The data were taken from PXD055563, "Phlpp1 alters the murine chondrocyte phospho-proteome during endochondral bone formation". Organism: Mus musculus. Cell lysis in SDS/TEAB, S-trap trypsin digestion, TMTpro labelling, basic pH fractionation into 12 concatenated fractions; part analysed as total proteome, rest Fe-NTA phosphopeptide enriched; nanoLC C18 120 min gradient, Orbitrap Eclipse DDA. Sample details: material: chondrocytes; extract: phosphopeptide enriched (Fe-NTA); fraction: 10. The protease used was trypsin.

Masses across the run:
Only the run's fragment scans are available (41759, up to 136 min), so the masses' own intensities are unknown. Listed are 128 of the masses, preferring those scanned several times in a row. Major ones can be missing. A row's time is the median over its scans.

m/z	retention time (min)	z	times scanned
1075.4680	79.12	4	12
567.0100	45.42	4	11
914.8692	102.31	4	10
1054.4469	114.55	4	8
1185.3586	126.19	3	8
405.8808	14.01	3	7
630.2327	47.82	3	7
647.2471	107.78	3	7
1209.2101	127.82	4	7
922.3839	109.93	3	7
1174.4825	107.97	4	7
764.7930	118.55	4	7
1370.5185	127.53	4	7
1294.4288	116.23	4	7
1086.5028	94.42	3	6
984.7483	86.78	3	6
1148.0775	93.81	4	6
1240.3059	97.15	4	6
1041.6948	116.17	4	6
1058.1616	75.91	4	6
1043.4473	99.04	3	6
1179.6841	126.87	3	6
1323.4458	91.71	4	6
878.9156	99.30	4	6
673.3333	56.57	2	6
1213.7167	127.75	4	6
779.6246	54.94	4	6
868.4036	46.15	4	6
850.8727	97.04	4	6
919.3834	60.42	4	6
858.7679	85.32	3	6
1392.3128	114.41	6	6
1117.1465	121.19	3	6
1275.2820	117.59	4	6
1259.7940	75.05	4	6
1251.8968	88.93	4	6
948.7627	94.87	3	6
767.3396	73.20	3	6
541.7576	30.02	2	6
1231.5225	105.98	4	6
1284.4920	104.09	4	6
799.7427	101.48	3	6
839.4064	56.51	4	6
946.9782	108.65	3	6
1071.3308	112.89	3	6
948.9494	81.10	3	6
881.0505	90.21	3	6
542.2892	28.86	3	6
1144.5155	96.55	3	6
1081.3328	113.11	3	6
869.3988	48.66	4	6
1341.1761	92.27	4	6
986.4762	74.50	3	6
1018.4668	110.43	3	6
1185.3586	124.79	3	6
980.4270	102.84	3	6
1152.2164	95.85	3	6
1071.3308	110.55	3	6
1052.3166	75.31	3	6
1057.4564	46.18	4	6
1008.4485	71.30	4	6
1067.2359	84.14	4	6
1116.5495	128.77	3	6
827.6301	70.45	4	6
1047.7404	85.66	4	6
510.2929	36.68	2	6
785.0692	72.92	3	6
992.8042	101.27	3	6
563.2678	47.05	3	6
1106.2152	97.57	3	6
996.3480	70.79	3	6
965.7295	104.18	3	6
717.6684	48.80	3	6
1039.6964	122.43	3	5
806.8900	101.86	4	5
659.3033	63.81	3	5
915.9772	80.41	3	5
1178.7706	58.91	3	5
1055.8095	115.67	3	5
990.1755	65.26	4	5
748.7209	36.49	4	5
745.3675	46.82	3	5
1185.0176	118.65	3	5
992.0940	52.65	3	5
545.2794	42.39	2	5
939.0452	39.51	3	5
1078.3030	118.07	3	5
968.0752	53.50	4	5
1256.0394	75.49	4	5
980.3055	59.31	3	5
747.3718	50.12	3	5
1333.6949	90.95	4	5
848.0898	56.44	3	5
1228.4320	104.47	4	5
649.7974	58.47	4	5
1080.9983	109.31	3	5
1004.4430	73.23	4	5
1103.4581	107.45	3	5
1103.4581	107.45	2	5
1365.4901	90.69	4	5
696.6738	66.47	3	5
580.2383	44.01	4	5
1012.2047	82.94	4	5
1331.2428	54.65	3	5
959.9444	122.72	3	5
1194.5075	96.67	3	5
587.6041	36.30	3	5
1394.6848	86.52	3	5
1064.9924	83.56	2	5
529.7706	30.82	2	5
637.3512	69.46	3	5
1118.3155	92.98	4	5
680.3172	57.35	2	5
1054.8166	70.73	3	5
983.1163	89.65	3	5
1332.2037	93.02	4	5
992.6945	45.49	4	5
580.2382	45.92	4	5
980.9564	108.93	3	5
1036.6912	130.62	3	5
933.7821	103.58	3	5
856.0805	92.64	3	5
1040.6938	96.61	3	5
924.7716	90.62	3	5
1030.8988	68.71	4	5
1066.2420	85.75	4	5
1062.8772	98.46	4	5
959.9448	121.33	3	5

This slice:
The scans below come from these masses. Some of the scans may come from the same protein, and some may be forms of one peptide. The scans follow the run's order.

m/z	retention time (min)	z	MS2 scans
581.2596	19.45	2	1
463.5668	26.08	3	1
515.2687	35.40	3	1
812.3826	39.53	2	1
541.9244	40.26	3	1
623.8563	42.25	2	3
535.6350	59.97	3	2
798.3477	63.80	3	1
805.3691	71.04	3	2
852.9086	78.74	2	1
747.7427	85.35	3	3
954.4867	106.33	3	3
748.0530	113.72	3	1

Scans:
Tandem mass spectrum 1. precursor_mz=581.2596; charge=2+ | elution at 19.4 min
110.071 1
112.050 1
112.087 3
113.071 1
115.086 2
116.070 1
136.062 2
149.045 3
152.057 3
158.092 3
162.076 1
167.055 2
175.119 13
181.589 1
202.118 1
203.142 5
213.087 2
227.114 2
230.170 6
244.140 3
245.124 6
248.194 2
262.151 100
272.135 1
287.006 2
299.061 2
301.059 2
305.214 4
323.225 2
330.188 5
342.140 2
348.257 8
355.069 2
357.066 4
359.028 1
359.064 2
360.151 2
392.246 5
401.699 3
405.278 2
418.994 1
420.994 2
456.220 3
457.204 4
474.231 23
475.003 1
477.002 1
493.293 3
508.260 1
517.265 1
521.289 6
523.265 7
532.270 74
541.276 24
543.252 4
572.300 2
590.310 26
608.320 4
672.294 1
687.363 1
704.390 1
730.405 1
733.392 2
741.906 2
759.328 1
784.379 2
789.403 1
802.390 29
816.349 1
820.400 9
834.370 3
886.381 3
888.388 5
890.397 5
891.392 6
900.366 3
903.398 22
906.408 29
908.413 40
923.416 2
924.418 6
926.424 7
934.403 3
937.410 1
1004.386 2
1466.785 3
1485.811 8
Annotated peaks: 175.119 is y(1); 262.151 is y(2); 474.231 is y(4); 392.246 is b(1); 521.289 is b(2); 900.366 is b(5); 158.092 is y(1)-NH3; 244.140 is y(2)-H2O; 245.124 is y(2)-NH3; 360.151 is y(3)-NH3; 456.220 is y(4)-H2O; 457.204 is y(4)-NH3; 543.252 is y(5)-H3PO4; 672.294 is y(6)-H3PO4; 590.310 is b(3)-H3PO4; 687.363 is b(4)-H3PO4; 802.390 is b(5)-H3PO4; 493.293 is a(2); 532.270 is precursor-H3PO4^2; 213.087 is int PD; 112.087 is Imm-R-NH3; 305.214 is intact tag
Suggested sequence: [TMTpro]-SES[Phospho]PDSR (95%)

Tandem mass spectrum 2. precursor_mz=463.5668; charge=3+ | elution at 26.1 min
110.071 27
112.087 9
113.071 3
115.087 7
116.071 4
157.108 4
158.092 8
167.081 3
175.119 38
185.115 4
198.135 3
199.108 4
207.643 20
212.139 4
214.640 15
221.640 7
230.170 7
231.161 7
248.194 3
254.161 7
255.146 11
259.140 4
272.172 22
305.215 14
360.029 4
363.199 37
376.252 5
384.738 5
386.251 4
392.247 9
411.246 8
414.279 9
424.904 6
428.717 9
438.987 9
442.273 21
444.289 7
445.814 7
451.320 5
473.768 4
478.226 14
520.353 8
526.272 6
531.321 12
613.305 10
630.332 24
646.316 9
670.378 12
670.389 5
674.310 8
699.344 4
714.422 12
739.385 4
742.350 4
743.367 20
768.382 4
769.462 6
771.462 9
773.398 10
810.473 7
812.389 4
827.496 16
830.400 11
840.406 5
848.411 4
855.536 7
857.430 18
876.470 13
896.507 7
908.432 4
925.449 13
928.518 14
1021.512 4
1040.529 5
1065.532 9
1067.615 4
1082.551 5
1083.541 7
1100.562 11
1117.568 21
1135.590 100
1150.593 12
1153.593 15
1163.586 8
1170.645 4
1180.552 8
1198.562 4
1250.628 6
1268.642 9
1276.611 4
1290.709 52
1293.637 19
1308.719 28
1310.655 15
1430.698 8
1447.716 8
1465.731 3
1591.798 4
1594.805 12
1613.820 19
Annotated peaks: 175.119 is y(1); 363.199 is y(3); 478.226 is y(4); 231.161 is b(1)^2; 157.108 is y(1)-H2O; 158.092 is y(1)-NH3; 259.140 is y(2)-NH3; 646.316 is y(6)-H3PO4; 743.367 is y(7)-H3PO4; 830.400 is y(8)-H3PO4; 531.321 is b(2)-NH3; 714.422 is b(4)-H3PO4; 928.518 is b(6)-H3PO4; 520.353 is a(2); 112.087 is Imm-R-NH3; 305.215 is intact tag
Suggested sequence: [TMTpro]-RSPS[Phospho]VDSTR (98%)

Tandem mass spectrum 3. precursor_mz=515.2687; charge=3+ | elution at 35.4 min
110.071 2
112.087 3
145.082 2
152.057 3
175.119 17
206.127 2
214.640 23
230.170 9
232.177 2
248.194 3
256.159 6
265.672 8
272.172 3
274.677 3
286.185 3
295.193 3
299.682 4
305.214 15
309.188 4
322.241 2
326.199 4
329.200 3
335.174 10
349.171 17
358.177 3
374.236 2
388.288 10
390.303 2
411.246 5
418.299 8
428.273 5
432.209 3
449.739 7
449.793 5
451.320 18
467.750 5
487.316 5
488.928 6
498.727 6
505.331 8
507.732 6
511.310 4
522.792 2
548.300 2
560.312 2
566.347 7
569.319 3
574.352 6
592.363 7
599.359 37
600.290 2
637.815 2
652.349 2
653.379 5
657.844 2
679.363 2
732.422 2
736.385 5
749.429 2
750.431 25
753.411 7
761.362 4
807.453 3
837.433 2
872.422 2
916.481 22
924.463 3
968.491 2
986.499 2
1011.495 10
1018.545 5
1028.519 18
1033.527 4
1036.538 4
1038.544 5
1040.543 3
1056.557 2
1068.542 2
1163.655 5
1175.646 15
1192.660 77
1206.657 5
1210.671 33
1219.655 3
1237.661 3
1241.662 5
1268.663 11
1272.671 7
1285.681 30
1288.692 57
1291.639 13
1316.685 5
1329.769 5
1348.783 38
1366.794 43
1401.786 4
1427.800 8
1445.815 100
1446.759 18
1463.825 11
Annotated peaks: 175.119 is y(1); 428.273 is y(3); 214.640 is y(3)^2; 418.299 is b(1); 505.331 is b(2); 592.363 is b(3); 750.431 is b(5); 807.453 is b(6); 411.246 is y(3)-NH3; 206.127 is y(3)-NH3^2; 511.310 is y(4)-H3PO4; 256.159 is y(4)-H3PO4^2; 753.411 is y(7)-H3PO4; 1028.519 is y(10)-H3PO4; 487.316 is b(2)-H2O; 574.352 is b(3)-H2O; 732.422 is b(5)-H2O; 1018.545 is b(8)-H3PO4; 390.303 is a(1); 112.087 is Imm-R-NH3; 305.214 is intact tag
Suggested sequence: [TMTpro]-LSSTGGQT[Phospho]PRR (99%)

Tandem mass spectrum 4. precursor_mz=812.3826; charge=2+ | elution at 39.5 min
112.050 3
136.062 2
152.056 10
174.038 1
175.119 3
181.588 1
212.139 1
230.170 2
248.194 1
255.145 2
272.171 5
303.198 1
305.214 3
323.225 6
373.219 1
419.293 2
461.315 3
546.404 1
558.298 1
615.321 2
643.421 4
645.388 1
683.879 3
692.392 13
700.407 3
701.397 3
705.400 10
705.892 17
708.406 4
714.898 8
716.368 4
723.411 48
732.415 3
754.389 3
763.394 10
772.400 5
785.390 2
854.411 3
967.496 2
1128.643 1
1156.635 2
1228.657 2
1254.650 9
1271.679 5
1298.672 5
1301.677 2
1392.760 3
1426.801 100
Annotated peaks: 175.119 is y(1); 272.171 is y(2); 373.219 is y(3); 558.298 is y(5); 615.321 is y(6); 716.368 is y(7); 461.315 is b(1); 255.145 is y(2)-NH3; 785.390 is y(8)-H3PO4; 643.421 is b(3)-H3PO4; 546.404 is a(2); 763.394 is precursor-H3PO4^2; 305.214 is intact tag
Suggested sequence: [TMTpro]-RLS[Phospho]S[Phospho]TGGQTPR (85%) / other (15%)

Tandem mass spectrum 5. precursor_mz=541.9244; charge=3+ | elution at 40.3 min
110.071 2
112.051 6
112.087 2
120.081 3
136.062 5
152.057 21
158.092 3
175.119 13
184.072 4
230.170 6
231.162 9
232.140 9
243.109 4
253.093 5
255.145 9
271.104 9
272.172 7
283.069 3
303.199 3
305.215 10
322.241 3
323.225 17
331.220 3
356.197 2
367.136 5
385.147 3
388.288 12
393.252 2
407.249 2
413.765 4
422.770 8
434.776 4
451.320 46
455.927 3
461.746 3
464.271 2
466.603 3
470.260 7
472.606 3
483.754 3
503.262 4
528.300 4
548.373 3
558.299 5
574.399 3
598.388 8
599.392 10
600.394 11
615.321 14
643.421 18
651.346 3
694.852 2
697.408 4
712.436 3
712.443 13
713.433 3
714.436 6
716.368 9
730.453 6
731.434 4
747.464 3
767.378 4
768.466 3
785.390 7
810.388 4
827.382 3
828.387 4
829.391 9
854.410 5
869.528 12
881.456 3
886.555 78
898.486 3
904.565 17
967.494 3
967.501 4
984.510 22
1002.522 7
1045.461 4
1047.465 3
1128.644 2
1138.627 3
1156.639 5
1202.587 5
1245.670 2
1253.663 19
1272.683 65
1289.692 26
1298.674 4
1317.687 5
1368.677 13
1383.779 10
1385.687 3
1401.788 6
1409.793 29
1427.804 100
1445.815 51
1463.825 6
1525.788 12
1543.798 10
Annotated peaks: 175.119 is y(1); 272.172 is y(2); 558.299 is y(5); 615.321 is y(6); 716.368 is y(7); 231.162 is b(1)^2; 574.399 is b(2); 158.092 is y(1)-NH3; 255.145 is y(2)-NH3; 356.197 is y(3)-NH3; 785.390 is y(8)-H3PO4; 643.421 is b(3)-H3PO4; 112.087 is Imm-R-NH3; 305.215 is intact tag
Suggested sequence: [TMTpro]-RLS[Phospho]S[Phospho]TGGQTPR (50%) / [TMTpro]-RLS[Phospho]ST[Phospho]GGQTPR (35%) / [TMTpro]-RLSS[Phospho]T[Phospho]GGQTPR (5%)
Localization is not certain.

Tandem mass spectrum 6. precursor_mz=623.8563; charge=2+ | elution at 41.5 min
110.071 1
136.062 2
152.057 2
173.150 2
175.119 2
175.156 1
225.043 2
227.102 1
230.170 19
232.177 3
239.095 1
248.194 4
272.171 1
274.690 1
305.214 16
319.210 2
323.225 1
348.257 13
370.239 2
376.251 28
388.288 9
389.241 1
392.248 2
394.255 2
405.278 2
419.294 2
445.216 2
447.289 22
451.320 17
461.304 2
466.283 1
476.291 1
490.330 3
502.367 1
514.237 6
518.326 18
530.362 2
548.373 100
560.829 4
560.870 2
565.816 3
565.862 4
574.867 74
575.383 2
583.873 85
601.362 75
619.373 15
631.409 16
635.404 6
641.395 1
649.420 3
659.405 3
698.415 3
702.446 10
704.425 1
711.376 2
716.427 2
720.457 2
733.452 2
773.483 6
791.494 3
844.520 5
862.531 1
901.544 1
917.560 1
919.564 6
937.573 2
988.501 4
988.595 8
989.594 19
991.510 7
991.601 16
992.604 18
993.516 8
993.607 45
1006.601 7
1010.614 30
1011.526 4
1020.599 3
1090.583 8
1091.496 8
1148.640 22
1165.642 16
Annotated peaks: 175.119 is y(1); 272.171 is y(2); 376.251 is b(1); 631.409 is b(4); 702.446 is b(5); 773.483 is b(6); 348.257 is a(1); 305.214 is intact tag
Suggested sequence: [TMTpro]-ALAAAASDPR (45%) / other (55%)

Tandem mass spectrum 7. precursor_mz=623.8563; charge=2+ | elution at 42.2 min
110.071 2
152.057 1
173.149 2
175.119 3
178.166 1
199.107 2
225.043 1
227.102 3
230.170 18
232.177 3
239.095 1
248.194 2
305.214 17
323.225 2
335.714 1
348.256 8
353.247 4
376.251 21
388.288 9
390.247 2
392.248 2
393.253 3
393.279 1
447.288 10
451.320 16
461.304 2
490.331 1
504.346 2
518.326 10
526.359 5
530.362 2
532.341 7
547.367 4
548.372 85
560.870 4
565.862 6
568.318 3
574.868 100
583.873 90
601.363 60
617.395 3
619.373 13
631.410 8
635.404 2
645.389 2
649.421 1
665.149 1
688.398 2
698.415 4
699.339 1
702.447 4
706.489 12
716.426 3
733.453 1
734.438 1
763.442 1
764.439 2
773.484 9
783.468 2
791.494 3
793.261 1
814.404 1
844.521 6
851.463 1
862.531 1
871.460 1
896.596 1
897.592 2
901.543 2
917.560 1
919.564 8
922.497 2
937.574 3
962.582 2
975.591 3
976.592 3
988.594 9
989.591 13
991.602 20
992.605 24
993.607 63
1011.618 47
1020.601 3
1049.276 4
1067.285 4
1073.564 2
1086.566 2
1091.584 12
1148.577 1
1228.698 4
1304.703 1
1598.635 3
Annotated peaks: no ion series assigned
Suggested sequence: no peptide assigned

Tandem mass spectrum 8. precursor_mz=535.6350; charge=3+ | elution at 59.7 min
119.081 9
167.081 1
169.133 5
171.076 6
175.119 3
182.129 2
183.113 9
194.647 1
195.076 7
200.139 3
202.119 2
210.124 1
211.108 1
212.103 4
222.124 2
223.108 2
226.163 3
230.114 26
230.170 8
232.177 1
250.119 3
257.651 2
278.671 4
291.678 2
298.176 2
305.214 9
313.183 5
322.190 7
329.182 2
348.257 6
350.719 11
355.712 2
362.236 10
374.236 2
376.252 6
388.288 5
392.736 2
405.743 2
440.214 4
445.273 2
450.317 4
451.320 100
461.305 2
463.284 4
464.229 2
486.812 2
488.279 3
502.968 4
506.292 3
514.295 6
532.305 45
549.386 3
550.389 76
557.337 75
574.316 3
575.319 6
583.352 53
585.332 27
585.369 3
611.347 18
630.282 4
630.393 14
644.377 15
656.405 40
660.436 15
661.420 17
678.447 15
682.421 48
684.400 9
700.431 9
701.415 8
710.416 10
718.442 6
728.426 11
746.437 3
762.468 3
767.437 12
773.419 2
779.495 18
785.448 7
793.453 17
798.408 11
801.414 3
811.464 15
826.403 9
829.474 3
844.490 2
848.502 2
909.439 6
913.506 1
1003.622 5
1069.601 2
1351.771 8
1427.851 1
Annotated peaks: 451.320 is y(1); 226.163 is y(1)^2; 550.389 is y(2); 678.447 is y(3); 779.495 is y(4); 362.236 is b(1); 463.284 is b(2); 630.282 is b(3); 826.403 is b(5); 660.436 is y(3)-H2O; 661.420 is y(3)-NH3; 762.468 is y(4)-NH3; 445.273 is b(2)-H2O; 532.305 is b(3)-H3PO4; 728.426 is b(5)-H3PO4; 829.474 is b(6)-H3PO4; 909.439 is b(6)-H2O; 798.408 is a(5); 298.176 is int PVT; 329.182 is int VTQ; 305.214 is intact tag
Suggested sequence: [TMTpro]-GTS[Phospho]PVTQVK[TMTpro] (99%)

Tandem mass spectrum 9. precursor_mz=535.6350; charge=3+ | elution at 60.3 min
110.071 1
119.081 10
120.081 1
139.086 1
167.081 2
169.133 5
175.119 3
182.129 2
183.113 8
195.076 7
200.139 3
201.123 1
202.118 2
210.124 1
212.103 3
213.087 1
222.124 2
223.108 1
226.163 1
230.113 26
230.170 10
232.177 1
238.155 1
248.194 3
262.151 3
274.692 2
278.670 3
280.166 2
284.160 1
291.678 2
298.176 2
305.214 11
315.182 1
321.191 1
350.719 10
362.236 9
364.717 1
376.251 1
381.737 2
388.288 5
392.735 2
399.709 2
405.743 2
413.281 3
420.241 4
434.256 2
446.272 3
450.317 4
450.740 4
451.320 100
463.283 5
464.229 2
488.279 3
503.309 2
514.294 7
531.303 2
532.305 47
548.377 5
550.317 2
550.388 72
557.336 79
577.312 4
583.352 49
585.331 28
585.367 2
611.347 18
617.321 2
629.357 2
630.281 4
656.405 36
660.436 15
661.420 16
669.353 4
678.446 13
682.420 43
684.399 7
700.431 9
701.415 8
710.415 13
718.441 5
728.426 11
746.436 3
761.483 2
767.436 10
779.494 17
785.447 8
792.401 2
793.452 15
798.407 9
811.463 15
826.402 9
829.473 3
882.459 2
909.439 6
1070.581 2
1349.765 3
The same precursor as scan 8. Shared peaks include scan 8's b(2), b(3), b(5), y(1), y(1)^2, y(2), y(3) and y(4).
Annotated peaks: 451.320 is y(1); 226.163 is y(1)^2; 550.388 is y(2); 678.446 is y(3); 779.494 is y(4); 362.236 is b(1); 463.283 is b(2); 630.281 is b(3); 826.402 is b(5); 660.436 is y(3)-H2O; 661.420 is y(3)-NH3; 761.483 is y(4)-H2O; 381.737 is y(4)-NH3^2; 532.305 is b(3)-H3PO4; 629.357 is b(4)-H3PO4; 728.426 is b(5)-H3PO4; 829.473 is b(6)-H3PO4; 909.439 is b(6)-H2O; 798.407 is a(5); 280.166 is int PVT-H2O; 298.176 is int PVT; 305.214 is intact tag
Suggested sequence: [TMTpro]-GTS[Phospho]PVTQVK[TMTpro] (99%)

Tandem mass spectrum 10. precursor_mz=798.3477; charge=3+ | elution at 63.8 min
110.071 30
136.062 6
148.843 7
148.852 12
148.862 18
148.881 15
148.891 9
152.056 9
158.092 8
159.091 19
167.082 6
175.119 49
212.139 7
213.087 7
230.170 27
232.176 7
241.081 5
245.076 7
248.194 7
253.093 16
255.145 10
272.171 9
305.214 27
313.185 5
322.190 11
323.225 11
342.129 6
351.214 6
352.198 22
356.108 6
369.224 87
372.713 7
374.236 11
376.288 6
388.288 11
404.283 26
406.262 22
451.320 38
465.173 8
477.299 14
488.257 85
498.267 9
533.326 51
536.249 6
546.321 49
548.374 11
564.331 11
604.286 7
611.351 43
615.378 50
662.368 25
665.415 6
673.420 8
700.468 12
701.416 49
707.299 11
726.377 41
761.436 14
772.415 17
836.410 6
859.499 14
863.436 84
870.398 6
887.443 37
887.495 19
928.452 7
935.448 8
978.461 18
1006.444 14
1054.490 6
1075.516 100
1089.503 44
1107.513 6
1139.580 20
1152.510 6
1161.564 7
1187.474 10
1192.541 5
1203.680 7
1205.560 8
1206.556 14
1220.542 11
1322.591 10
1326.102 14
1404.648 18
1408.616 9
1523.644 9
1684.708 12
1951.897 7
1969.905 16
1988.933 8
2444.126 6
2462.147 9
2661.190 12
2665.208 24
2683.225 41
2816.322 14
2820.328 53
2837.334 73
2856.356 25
Annotated peaks: 175.119 is y(1); 272.171 is y(2); 369.224 is y(3); 498.267 is y(4); 611.351 is y(5); 726.377 is y(6); 863.436 is y(7); 978.461 is y(8); 1075.516 is y(9); 1206.556 is y(10); 1408.616 is y(12); 1523.644 is y(13); 406.262 is b(1); 477.299 is b(2); 870.398 is b(5); 1187.474 is b(8); 158.092 is y(1)-NH3; 255.145 is y(2)-NH3; 351.214 is y(3)-H2O; 352.198 is y(3)-NH3; 546.321 is b(3)-H3PO4; 772.415 is b(5)-H3PO4; 887.443 is b(6)-H3PO4; 1089.503 is b(8)-H3PO4; 1220.542 is b(9)-H3PO4; 1684.708 is b(13)-H3PO4; 342.129 is int PED; 465.173 is int PDHD; 707.299 is int PDHDLE; 110.071 is Imm-H; 305.214 is intact tag
Suggested sequence: [TMTpro]-TAS[Phospho]PEDSDMPDHDLEPPR (99%)

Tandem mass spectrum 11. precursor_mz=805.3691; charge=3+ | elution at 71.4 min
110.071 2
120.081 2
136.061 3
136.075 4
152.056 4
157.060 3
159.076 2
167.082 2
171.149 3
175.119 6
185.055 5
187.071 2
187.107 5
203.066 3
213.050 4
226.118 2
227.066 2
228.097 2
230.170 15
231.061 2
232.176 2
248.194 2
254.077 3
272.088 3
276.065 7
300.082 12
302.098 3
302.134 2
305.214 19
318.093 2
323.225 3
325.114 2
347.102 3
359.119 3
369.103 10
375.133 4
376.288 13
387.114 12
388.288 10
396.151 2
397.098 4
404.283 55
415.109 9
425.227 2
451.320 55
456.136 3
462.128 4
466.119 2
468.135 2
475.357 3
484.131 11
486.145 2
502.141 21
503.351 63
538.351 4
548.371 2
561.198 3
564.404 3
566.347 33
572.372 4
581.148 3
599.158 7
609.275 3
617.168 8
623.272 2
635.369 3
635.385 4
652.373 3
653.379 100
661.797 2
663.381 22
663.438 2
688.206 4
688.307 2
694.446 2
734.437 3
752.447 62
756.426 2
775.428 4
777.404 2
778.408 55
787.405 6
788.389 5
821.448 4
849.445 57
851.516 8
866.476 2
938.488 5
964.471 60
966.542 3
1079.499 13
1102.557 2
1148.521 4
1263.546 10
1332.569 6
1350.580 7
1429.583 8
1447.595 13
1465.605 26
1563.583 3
Annotated peaks: 451.320 is y(1); 566.347 is y(2); 653.379 is y(3); 752.447 is y(4); 851.516 is y(5); 966.542 is y(6); 404.283 is b(1); 503.351 is b(2); 663.381 is b(3); 778.408 is b(4); 849.445 is b(5); 964.471 is b(6); 1079.499 is b(7); 1563.583 is b(11); 635.369 is y(3)-H2O; 734.437 is y(4)-H2O; 1148.521 is b(8)-H3PO4; 1263.546 is b(9)-H3PO4; 1350.580 is b(10)-H3PO4; 1465.605 is b(11)-H3PO4; 376.288 is a(1); 475.357 is a(2); 635.385 is a(3); 821.448 is a(5); 159.076 is int DA-CO; 185.055 is int DS-H2O; 187.071 is int DA; 187.107 is int VS; 203.066 is int DS; 231.061 is int DD; 276.065 is int C[Carbamidomethyl]D; 300.082 is int DSD-H2O; 302.098 is int DAD; 302.134 is int SDV; 318.093 is int DSD; 347.102 is int C[Carbamidomethyl]DA; 375.133 is int VC[Carbamidomethyl]D; 462.128 is int C[Carbamidomethyl]DAD; 305.214 is intact tag
Suggested sequence: [TMTpro]-VVC[Carbamidomethyl]DADDS[Phospho]DSDVVSDK[TMTpro] (70%) / [TMTpro]-VVC[Carbamidomethyl]DADDSDS[Phospho]DVVSDK[TMTpro] (25%)
Localization is not certain.

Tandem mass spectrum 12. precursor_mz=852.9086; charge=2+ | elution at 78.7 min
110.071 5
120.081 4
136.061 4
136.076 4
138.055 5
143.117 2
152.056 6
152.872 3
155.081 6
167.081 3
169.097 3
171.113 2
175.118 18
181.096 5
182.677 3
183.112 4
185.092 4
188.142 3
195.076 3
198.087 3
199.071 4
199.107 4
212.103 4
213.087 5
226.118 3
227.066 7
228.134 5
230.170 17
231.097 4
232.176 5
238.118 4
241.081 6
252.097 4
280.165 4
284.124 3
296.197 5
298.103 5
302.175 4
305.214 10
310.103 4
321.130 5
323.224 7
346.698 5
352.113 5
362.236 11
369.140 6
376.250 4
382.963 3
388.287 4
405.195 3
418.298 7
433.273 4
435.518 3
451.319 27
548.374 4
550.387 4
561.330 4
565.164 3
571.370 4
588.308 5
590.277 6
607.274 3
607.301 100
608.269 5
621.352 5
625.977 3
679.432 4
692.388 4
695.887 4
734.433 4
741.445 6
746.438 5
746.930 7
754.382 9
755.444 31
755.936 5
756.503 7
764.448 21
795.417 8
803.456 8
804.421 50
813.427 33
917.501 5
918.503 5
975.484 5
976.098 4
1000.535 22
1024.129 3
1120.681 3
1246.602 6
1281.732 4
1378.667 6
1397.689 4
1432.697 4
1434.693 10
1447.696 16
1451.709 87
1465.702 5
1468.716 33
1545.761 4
Annotated peaks: 175.118 is y(1); 607.301 is y(5); 362.236 is b(1); 803.456 is b(6); 917.501 is b(7); 590.277 is y(5)-NH3; 1000.535 is b(8)-H3PO4; 120.081 is Imm-F; 305.214 is intact tag; 918.503 is b(7) isotope
Suggested sequence: [TMTpro]-GPSSGLNT[Phospho]PGMFR (60%) / other (40%)

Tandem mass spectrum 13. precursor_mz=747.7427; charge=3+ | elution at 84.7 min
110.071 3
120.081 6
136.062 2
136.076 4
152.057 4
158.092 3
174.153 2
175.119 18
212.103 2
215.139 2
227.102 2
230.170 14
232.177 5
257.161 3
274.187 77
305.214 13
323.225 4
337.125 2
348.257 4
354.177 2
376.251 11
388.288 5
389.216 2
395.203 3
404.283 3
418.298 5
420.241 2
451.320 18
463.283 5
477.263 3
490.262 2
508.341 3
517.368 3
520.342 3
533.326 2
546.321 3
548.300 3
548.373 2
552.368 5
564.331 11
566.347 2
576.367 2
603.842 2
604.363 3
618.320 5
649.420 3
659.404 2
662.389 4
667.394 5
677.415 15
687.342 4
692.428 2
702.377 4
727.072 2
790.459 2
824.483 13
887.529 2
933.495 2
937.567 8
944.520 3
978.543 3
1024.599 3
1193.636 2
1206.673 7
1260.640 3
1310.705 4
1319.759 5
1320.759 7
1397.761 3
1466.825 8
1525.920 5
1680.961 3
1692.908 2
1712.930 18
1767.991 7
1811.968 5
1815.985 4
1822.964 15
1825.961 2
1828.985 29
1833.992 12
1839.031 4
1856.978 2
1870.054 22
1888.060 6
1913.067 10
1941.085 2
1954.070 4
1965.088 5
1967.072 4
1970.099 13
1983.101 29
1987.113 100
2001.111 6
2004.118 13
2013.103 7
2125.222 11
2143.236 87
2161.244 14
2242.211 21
Annotated peaks: 175.119 is y(1); 274.187 is y(2); 389.216 is y(3); 490.262 is y(4); 618.320 is y(5); 933.495 is y(13)^2; 376.251 is b(1); 463.283 is b(2); 564.331 is b(3); 677.415 is b(4); 824.483 is b(5); 937.567 is b(6); 1024.599 is b(7); 158.092 is y(1)-NH3; 257.161 is y(2)-NH3; 687.342 is y(6)-H3PO4; 1206.673 is y(8)-H3PO4; 603.842 is y(8)-H3PO4^2; 1319.759 is y(9)-H3PO4; 1466.825 is y(10)-H3PO4; 790.459 is y(11)-H3PO4^2; 1680.961 is y(12)-H3PO4; 1767.991 is y(13)-H3PO4; 546.321 is b(3)-H2O; 659.404 is b(4)-H2O; 1525.920 is b(9)-H3PO4; 1870.054 is b(12)-H3PO4; 348.257 is a(1); 649.420 is a(4); 120.081 is Imm-F; 305.214 is intact tag; 1320.759 is y(9)-H3PO4 isotope
Suggested sequence: [TMTpro]-ASTIFLSK[TMTpro]S[Phospho]QTDVR (98%)

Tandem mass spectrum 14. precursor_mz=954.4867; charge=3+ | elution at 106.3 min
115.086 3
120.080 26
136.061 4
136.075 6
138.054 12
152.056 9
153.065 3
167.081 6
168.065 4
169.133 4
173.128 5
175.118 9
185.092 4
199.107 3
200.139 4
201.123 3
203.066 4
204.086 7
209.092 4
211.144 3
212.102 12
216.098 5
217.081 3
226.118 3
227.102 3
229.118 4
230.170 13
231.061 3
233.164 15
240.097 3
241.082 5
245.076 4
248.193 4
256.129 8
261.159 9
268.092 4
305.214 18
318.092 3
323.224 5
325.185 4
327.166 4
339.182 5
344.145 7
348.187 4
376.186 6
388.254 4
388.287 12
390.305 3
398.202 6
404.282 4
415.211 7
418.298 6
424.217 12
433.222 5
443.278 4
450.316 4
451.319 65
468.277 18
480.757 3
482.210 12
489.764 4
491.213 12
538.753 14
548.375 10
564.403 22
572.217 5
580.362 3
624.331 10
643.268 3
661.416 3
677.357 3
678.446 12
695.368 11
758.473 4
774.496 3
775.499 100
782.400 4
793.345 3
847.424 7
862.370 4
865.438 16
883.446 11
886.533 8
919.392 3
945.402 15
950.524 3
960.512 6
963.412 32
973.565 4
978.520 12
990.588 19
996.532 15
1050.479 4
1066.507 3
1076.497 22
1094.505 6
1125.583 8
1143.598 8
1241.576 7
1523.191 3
Annotated peaks: 451.319 is y(1); 564.403 is y(2); 678.446 is y(3); 775.499 is y(4); 388.254 is y(4)^2; 990.588 is y(6); 468.277 is b(1); 1094.505 is b(7); 1241.576 is b(8); 661.416 is y(3)-NH3; 758.473 is y(4)-NH3; 886.533 is y(5)-NH3; 973.565 is y(6)-NH3; 624.331 is b(3)-H2O; 963.412 is b(6)-H2O; 1076.497 is b(7)-H2O; 1066.507 is a(7); 173.128 is int TV-CO; 201.123 is int TV; 203.066 is int DS; 212.102 is int PN; 216.098 is int SQ; 226.118 is int QP; 229.118 is int LD; 231.061 is int DD; 233.164 is int IF-CO; 261.159 is int IF; 318.092 is int DDS; 325.185 is int PNL; 344.145 is int LDD; 376.186 is int FLD; 491.213 is int FLDD; 120.080 is Imm-F; 136.075 is Imm-Y; 305.214 is intact tag
Suggested sequence: [TMTpro]-YSSC[Trioxidation]STIFLDDSTVSQPNLK[TMTpro] (40%) / other (60%)

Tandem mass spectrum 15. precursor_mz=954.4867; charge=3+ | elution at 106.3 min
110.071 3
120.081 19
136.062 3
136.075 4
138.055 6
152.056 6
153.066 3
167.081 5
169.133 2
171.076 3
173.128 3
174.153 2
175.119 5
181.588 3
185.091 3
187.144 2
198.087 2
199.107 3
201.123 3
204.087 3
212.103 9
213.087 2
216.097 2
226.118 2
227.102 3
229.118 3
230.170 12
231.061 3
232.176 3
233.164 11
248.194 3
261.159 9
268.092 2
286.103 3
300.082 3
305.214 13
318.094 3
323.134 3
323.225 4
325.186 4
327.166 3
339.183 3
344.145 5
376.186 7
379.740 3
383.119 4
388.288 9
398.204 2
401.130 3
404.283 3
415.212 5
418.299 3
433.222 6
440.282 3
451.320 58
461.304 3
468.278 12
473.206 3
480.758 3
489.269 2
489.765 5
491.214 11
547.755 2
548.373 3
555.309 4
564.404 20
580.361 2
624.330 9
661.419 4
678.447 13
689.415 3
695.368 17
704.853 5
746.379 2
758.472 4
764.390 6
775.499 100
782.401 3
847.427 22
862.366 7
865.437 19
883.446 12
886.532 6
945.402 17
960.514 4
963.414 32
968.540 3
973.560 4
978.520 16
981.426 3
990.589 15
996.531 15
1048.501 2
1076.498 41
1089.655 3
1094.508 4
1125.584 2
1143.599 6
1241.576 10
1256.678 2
Annotated peaks: 451.320 is y(1); 564.404 is y(2); 678.447 is y(3); 775.499 is y(4); 990.589 is y(6); 1089.655 is y(7); 468.278 is b(1); 555.309 is b(2); 1094.508 is b(7); 1241.576 is b(8); 661.419 is y(3)-NH3; 758.472 is y(4)-NH3; 379.740 is y(4)-NH3^2; 886.532 is y(5)-NH3; 973.560 is y(6)-NH3; 624.330 is b(3)-H2O; 1076.498 is b(7)-H2O; 440.282 is a(1); 173.128 is int TV-CO; 198.087 is int SQ-H2O; 201.123 is int TV; 212.103 is int PN; 216.097 is int SQ; 226.118 is int QP; 229.118 is int LD; 231.061 is int DD; 233.164 is int IF-CO; 261.159 is int IF; 300.082 is int DDS-H2O; 318.094 is int DDS; 325.186 is int PNL; 344.145 is int LDD; 376.186 is int FLD; 489.269 is int IFLD; 491.214 is int FLDD; 120.081 is Imm-F; 136.075 is Imm-Y; 305.214 is intact tag
Suggested sequence: [TMTpro]-YSSC[Trioxidation]STIFLDDSTVSQPNLK[TMTpro] (90%)

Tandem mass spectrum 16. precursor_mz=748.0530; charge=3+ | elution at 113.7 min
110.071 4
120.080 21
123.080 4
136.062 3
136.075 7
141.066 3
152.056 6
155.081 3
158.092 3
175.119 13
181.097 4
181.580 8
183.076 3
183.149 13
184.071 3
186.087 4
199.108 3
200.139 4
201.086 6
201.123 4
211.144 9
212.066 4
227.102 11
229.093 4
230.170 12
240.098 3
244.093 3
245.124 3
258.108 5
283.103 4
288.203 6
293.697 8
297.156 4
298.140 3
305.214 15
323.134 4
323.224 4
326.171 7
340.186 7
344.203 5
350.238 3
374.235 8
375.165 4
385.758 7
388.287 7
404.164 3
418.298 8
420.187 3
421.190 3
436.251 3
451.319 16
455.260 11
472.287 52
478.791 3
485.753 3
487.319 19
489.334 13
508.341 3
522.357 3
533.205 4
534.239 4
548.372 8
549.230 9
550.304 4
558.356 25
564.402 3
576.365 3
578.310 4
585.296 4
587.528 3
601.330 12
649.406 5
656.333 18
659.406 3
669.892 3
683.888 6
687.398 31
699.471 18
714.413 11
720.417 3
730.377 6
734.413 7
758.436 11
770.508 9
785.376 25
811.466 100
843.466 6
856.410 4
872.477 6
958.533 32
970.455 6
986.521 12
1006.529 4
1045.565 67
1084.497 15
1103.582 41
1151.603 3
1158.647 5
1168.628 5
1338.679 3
Annotated peaks: 175.119 is y(1); 472.287 is y(4); 601.330 is y(5); 714.413 is y(6); 811.466 is y(7); 958.533 is y(8); 1045.565 is y(9); 1158.647 is y(10); 585.296 is b(2); 656.333 is b(3); 785.376 is b(4); 856.410 is b(5); 970.455 is b(6); 1084.497 is b(7); 158.092 is y(1)-NH3; 245.124 is y(2)-NH3; 455.260 is y(4)-NH3; 487.319 is b(2)-H3PO4; 558.356 is b(3)-H3PO4; 687.398 is b(4)-H3PO4; 758.436 is b(5)-H3PO4; 872.477 is b(6)-H3PO4; 986.521 is b(7)-H3PO4; 183.076 is int AE-H2O; 183.149 is int PL-CO; 186.087 is int AN; 199.108 is int EP-CO; 201.086 is int AE; 201.123 is int LS; 211.144 is int PL; 227.102 is int EP; 229.093 is int NN; 340.186 is int PLE; 120.080 is Imm-F; 305.214 is intact tag
Suggested sequence: [TMTpro]-S[Phospho]LAEANNLSFPLEPLSR (99%)
Probable co-eluting peptide: [TMTpro]-IAPLAEGALPYNLAELQR, 3+, precursor 748.43. Ions: 489.334 is b(2); 699.471 is b(4); 770.508 is b(5); 843.466 is y(7); 1006.529 is y(8); 1103.582 is y(9)

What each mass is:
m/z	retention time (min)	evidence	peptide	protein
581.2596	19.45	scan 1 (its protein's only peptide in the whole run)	[TMTpro]-SES[Phospho]PDSR	Klf12 (rests on one peptide)
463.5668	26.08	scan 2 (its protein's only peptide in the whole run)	[TMTpro]-RSPS[Phospho]VDSTR	Arvcf (rests on one peptide)
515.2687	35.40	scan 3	[TMTpro]-LSSTGGQT[Phospho]PRR	Iws1
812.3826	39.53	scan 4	[TMTpro]-RLS[Phospho]S[Phospho]TGGQTPR	Iws1
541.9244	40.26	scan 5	[TMTpro]-RLS[Phospho]S[Phospho]TGGQTPR (site uncertain)	Iws1
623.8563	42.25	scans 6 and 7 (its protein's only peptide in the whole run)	[TMTpro]-ALAAAASDPR (only a guess)	Map3k21, if the peptide is right (rests on one peptide)
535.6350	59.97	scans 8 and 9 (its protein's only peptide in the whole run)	[TMTpro]-GTS[Phospho]PVTQVK[TMTpro]	Sox6 (rests on one peptide)
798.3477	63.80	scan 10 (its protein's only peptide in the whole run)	[TMTpro]-TAS[Phospho]PEDSDMPDHDLEPPR	Ubr5 (rests on one peptide)
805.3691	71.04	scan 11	[TMTpro]-VVC[Carbamidomethyl]DADDS[Phospho]DSDVVSDK[TMTpro] (site uncertain)	Iws1
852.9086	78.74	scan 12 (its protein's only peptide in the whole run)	[TMTpro]-GPSSGLNT[Phospho]PGMFR (uncertain)	Nde1, if the peptide is right (rests on one peptide)
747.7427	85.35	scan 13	[TMTpro]-ASTIFLSK[TMTpro]S[Phospho]QTDVR	Ccny (or a close relative)
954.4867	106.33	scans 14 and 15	[TMTpro]-YSSC[Trioxidation]STIFLDDSTVSQPNLK[TMTpro]	Ccny
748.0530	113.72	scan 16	[TMTpro]-S[Phospho]LAEANNLSFPLEPLSR	Ccny

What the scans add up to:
- Scans 3, 4, 5 and 11: 3 peptides of Protein IWS1 homolog (Iws1, Q8C1D8). These scans cover residues 359-374 and 664-675 of its 766 residues.
- Scans 13, 15 and 16: 3 peptides of Cyclin-Y (Ccny, Q8BGU5). These scans cover residues 65-78, 98-117 and 280-296 of its 341 residues. 1 of the peptides could also come from a close relative. Scan 14 may belong here too.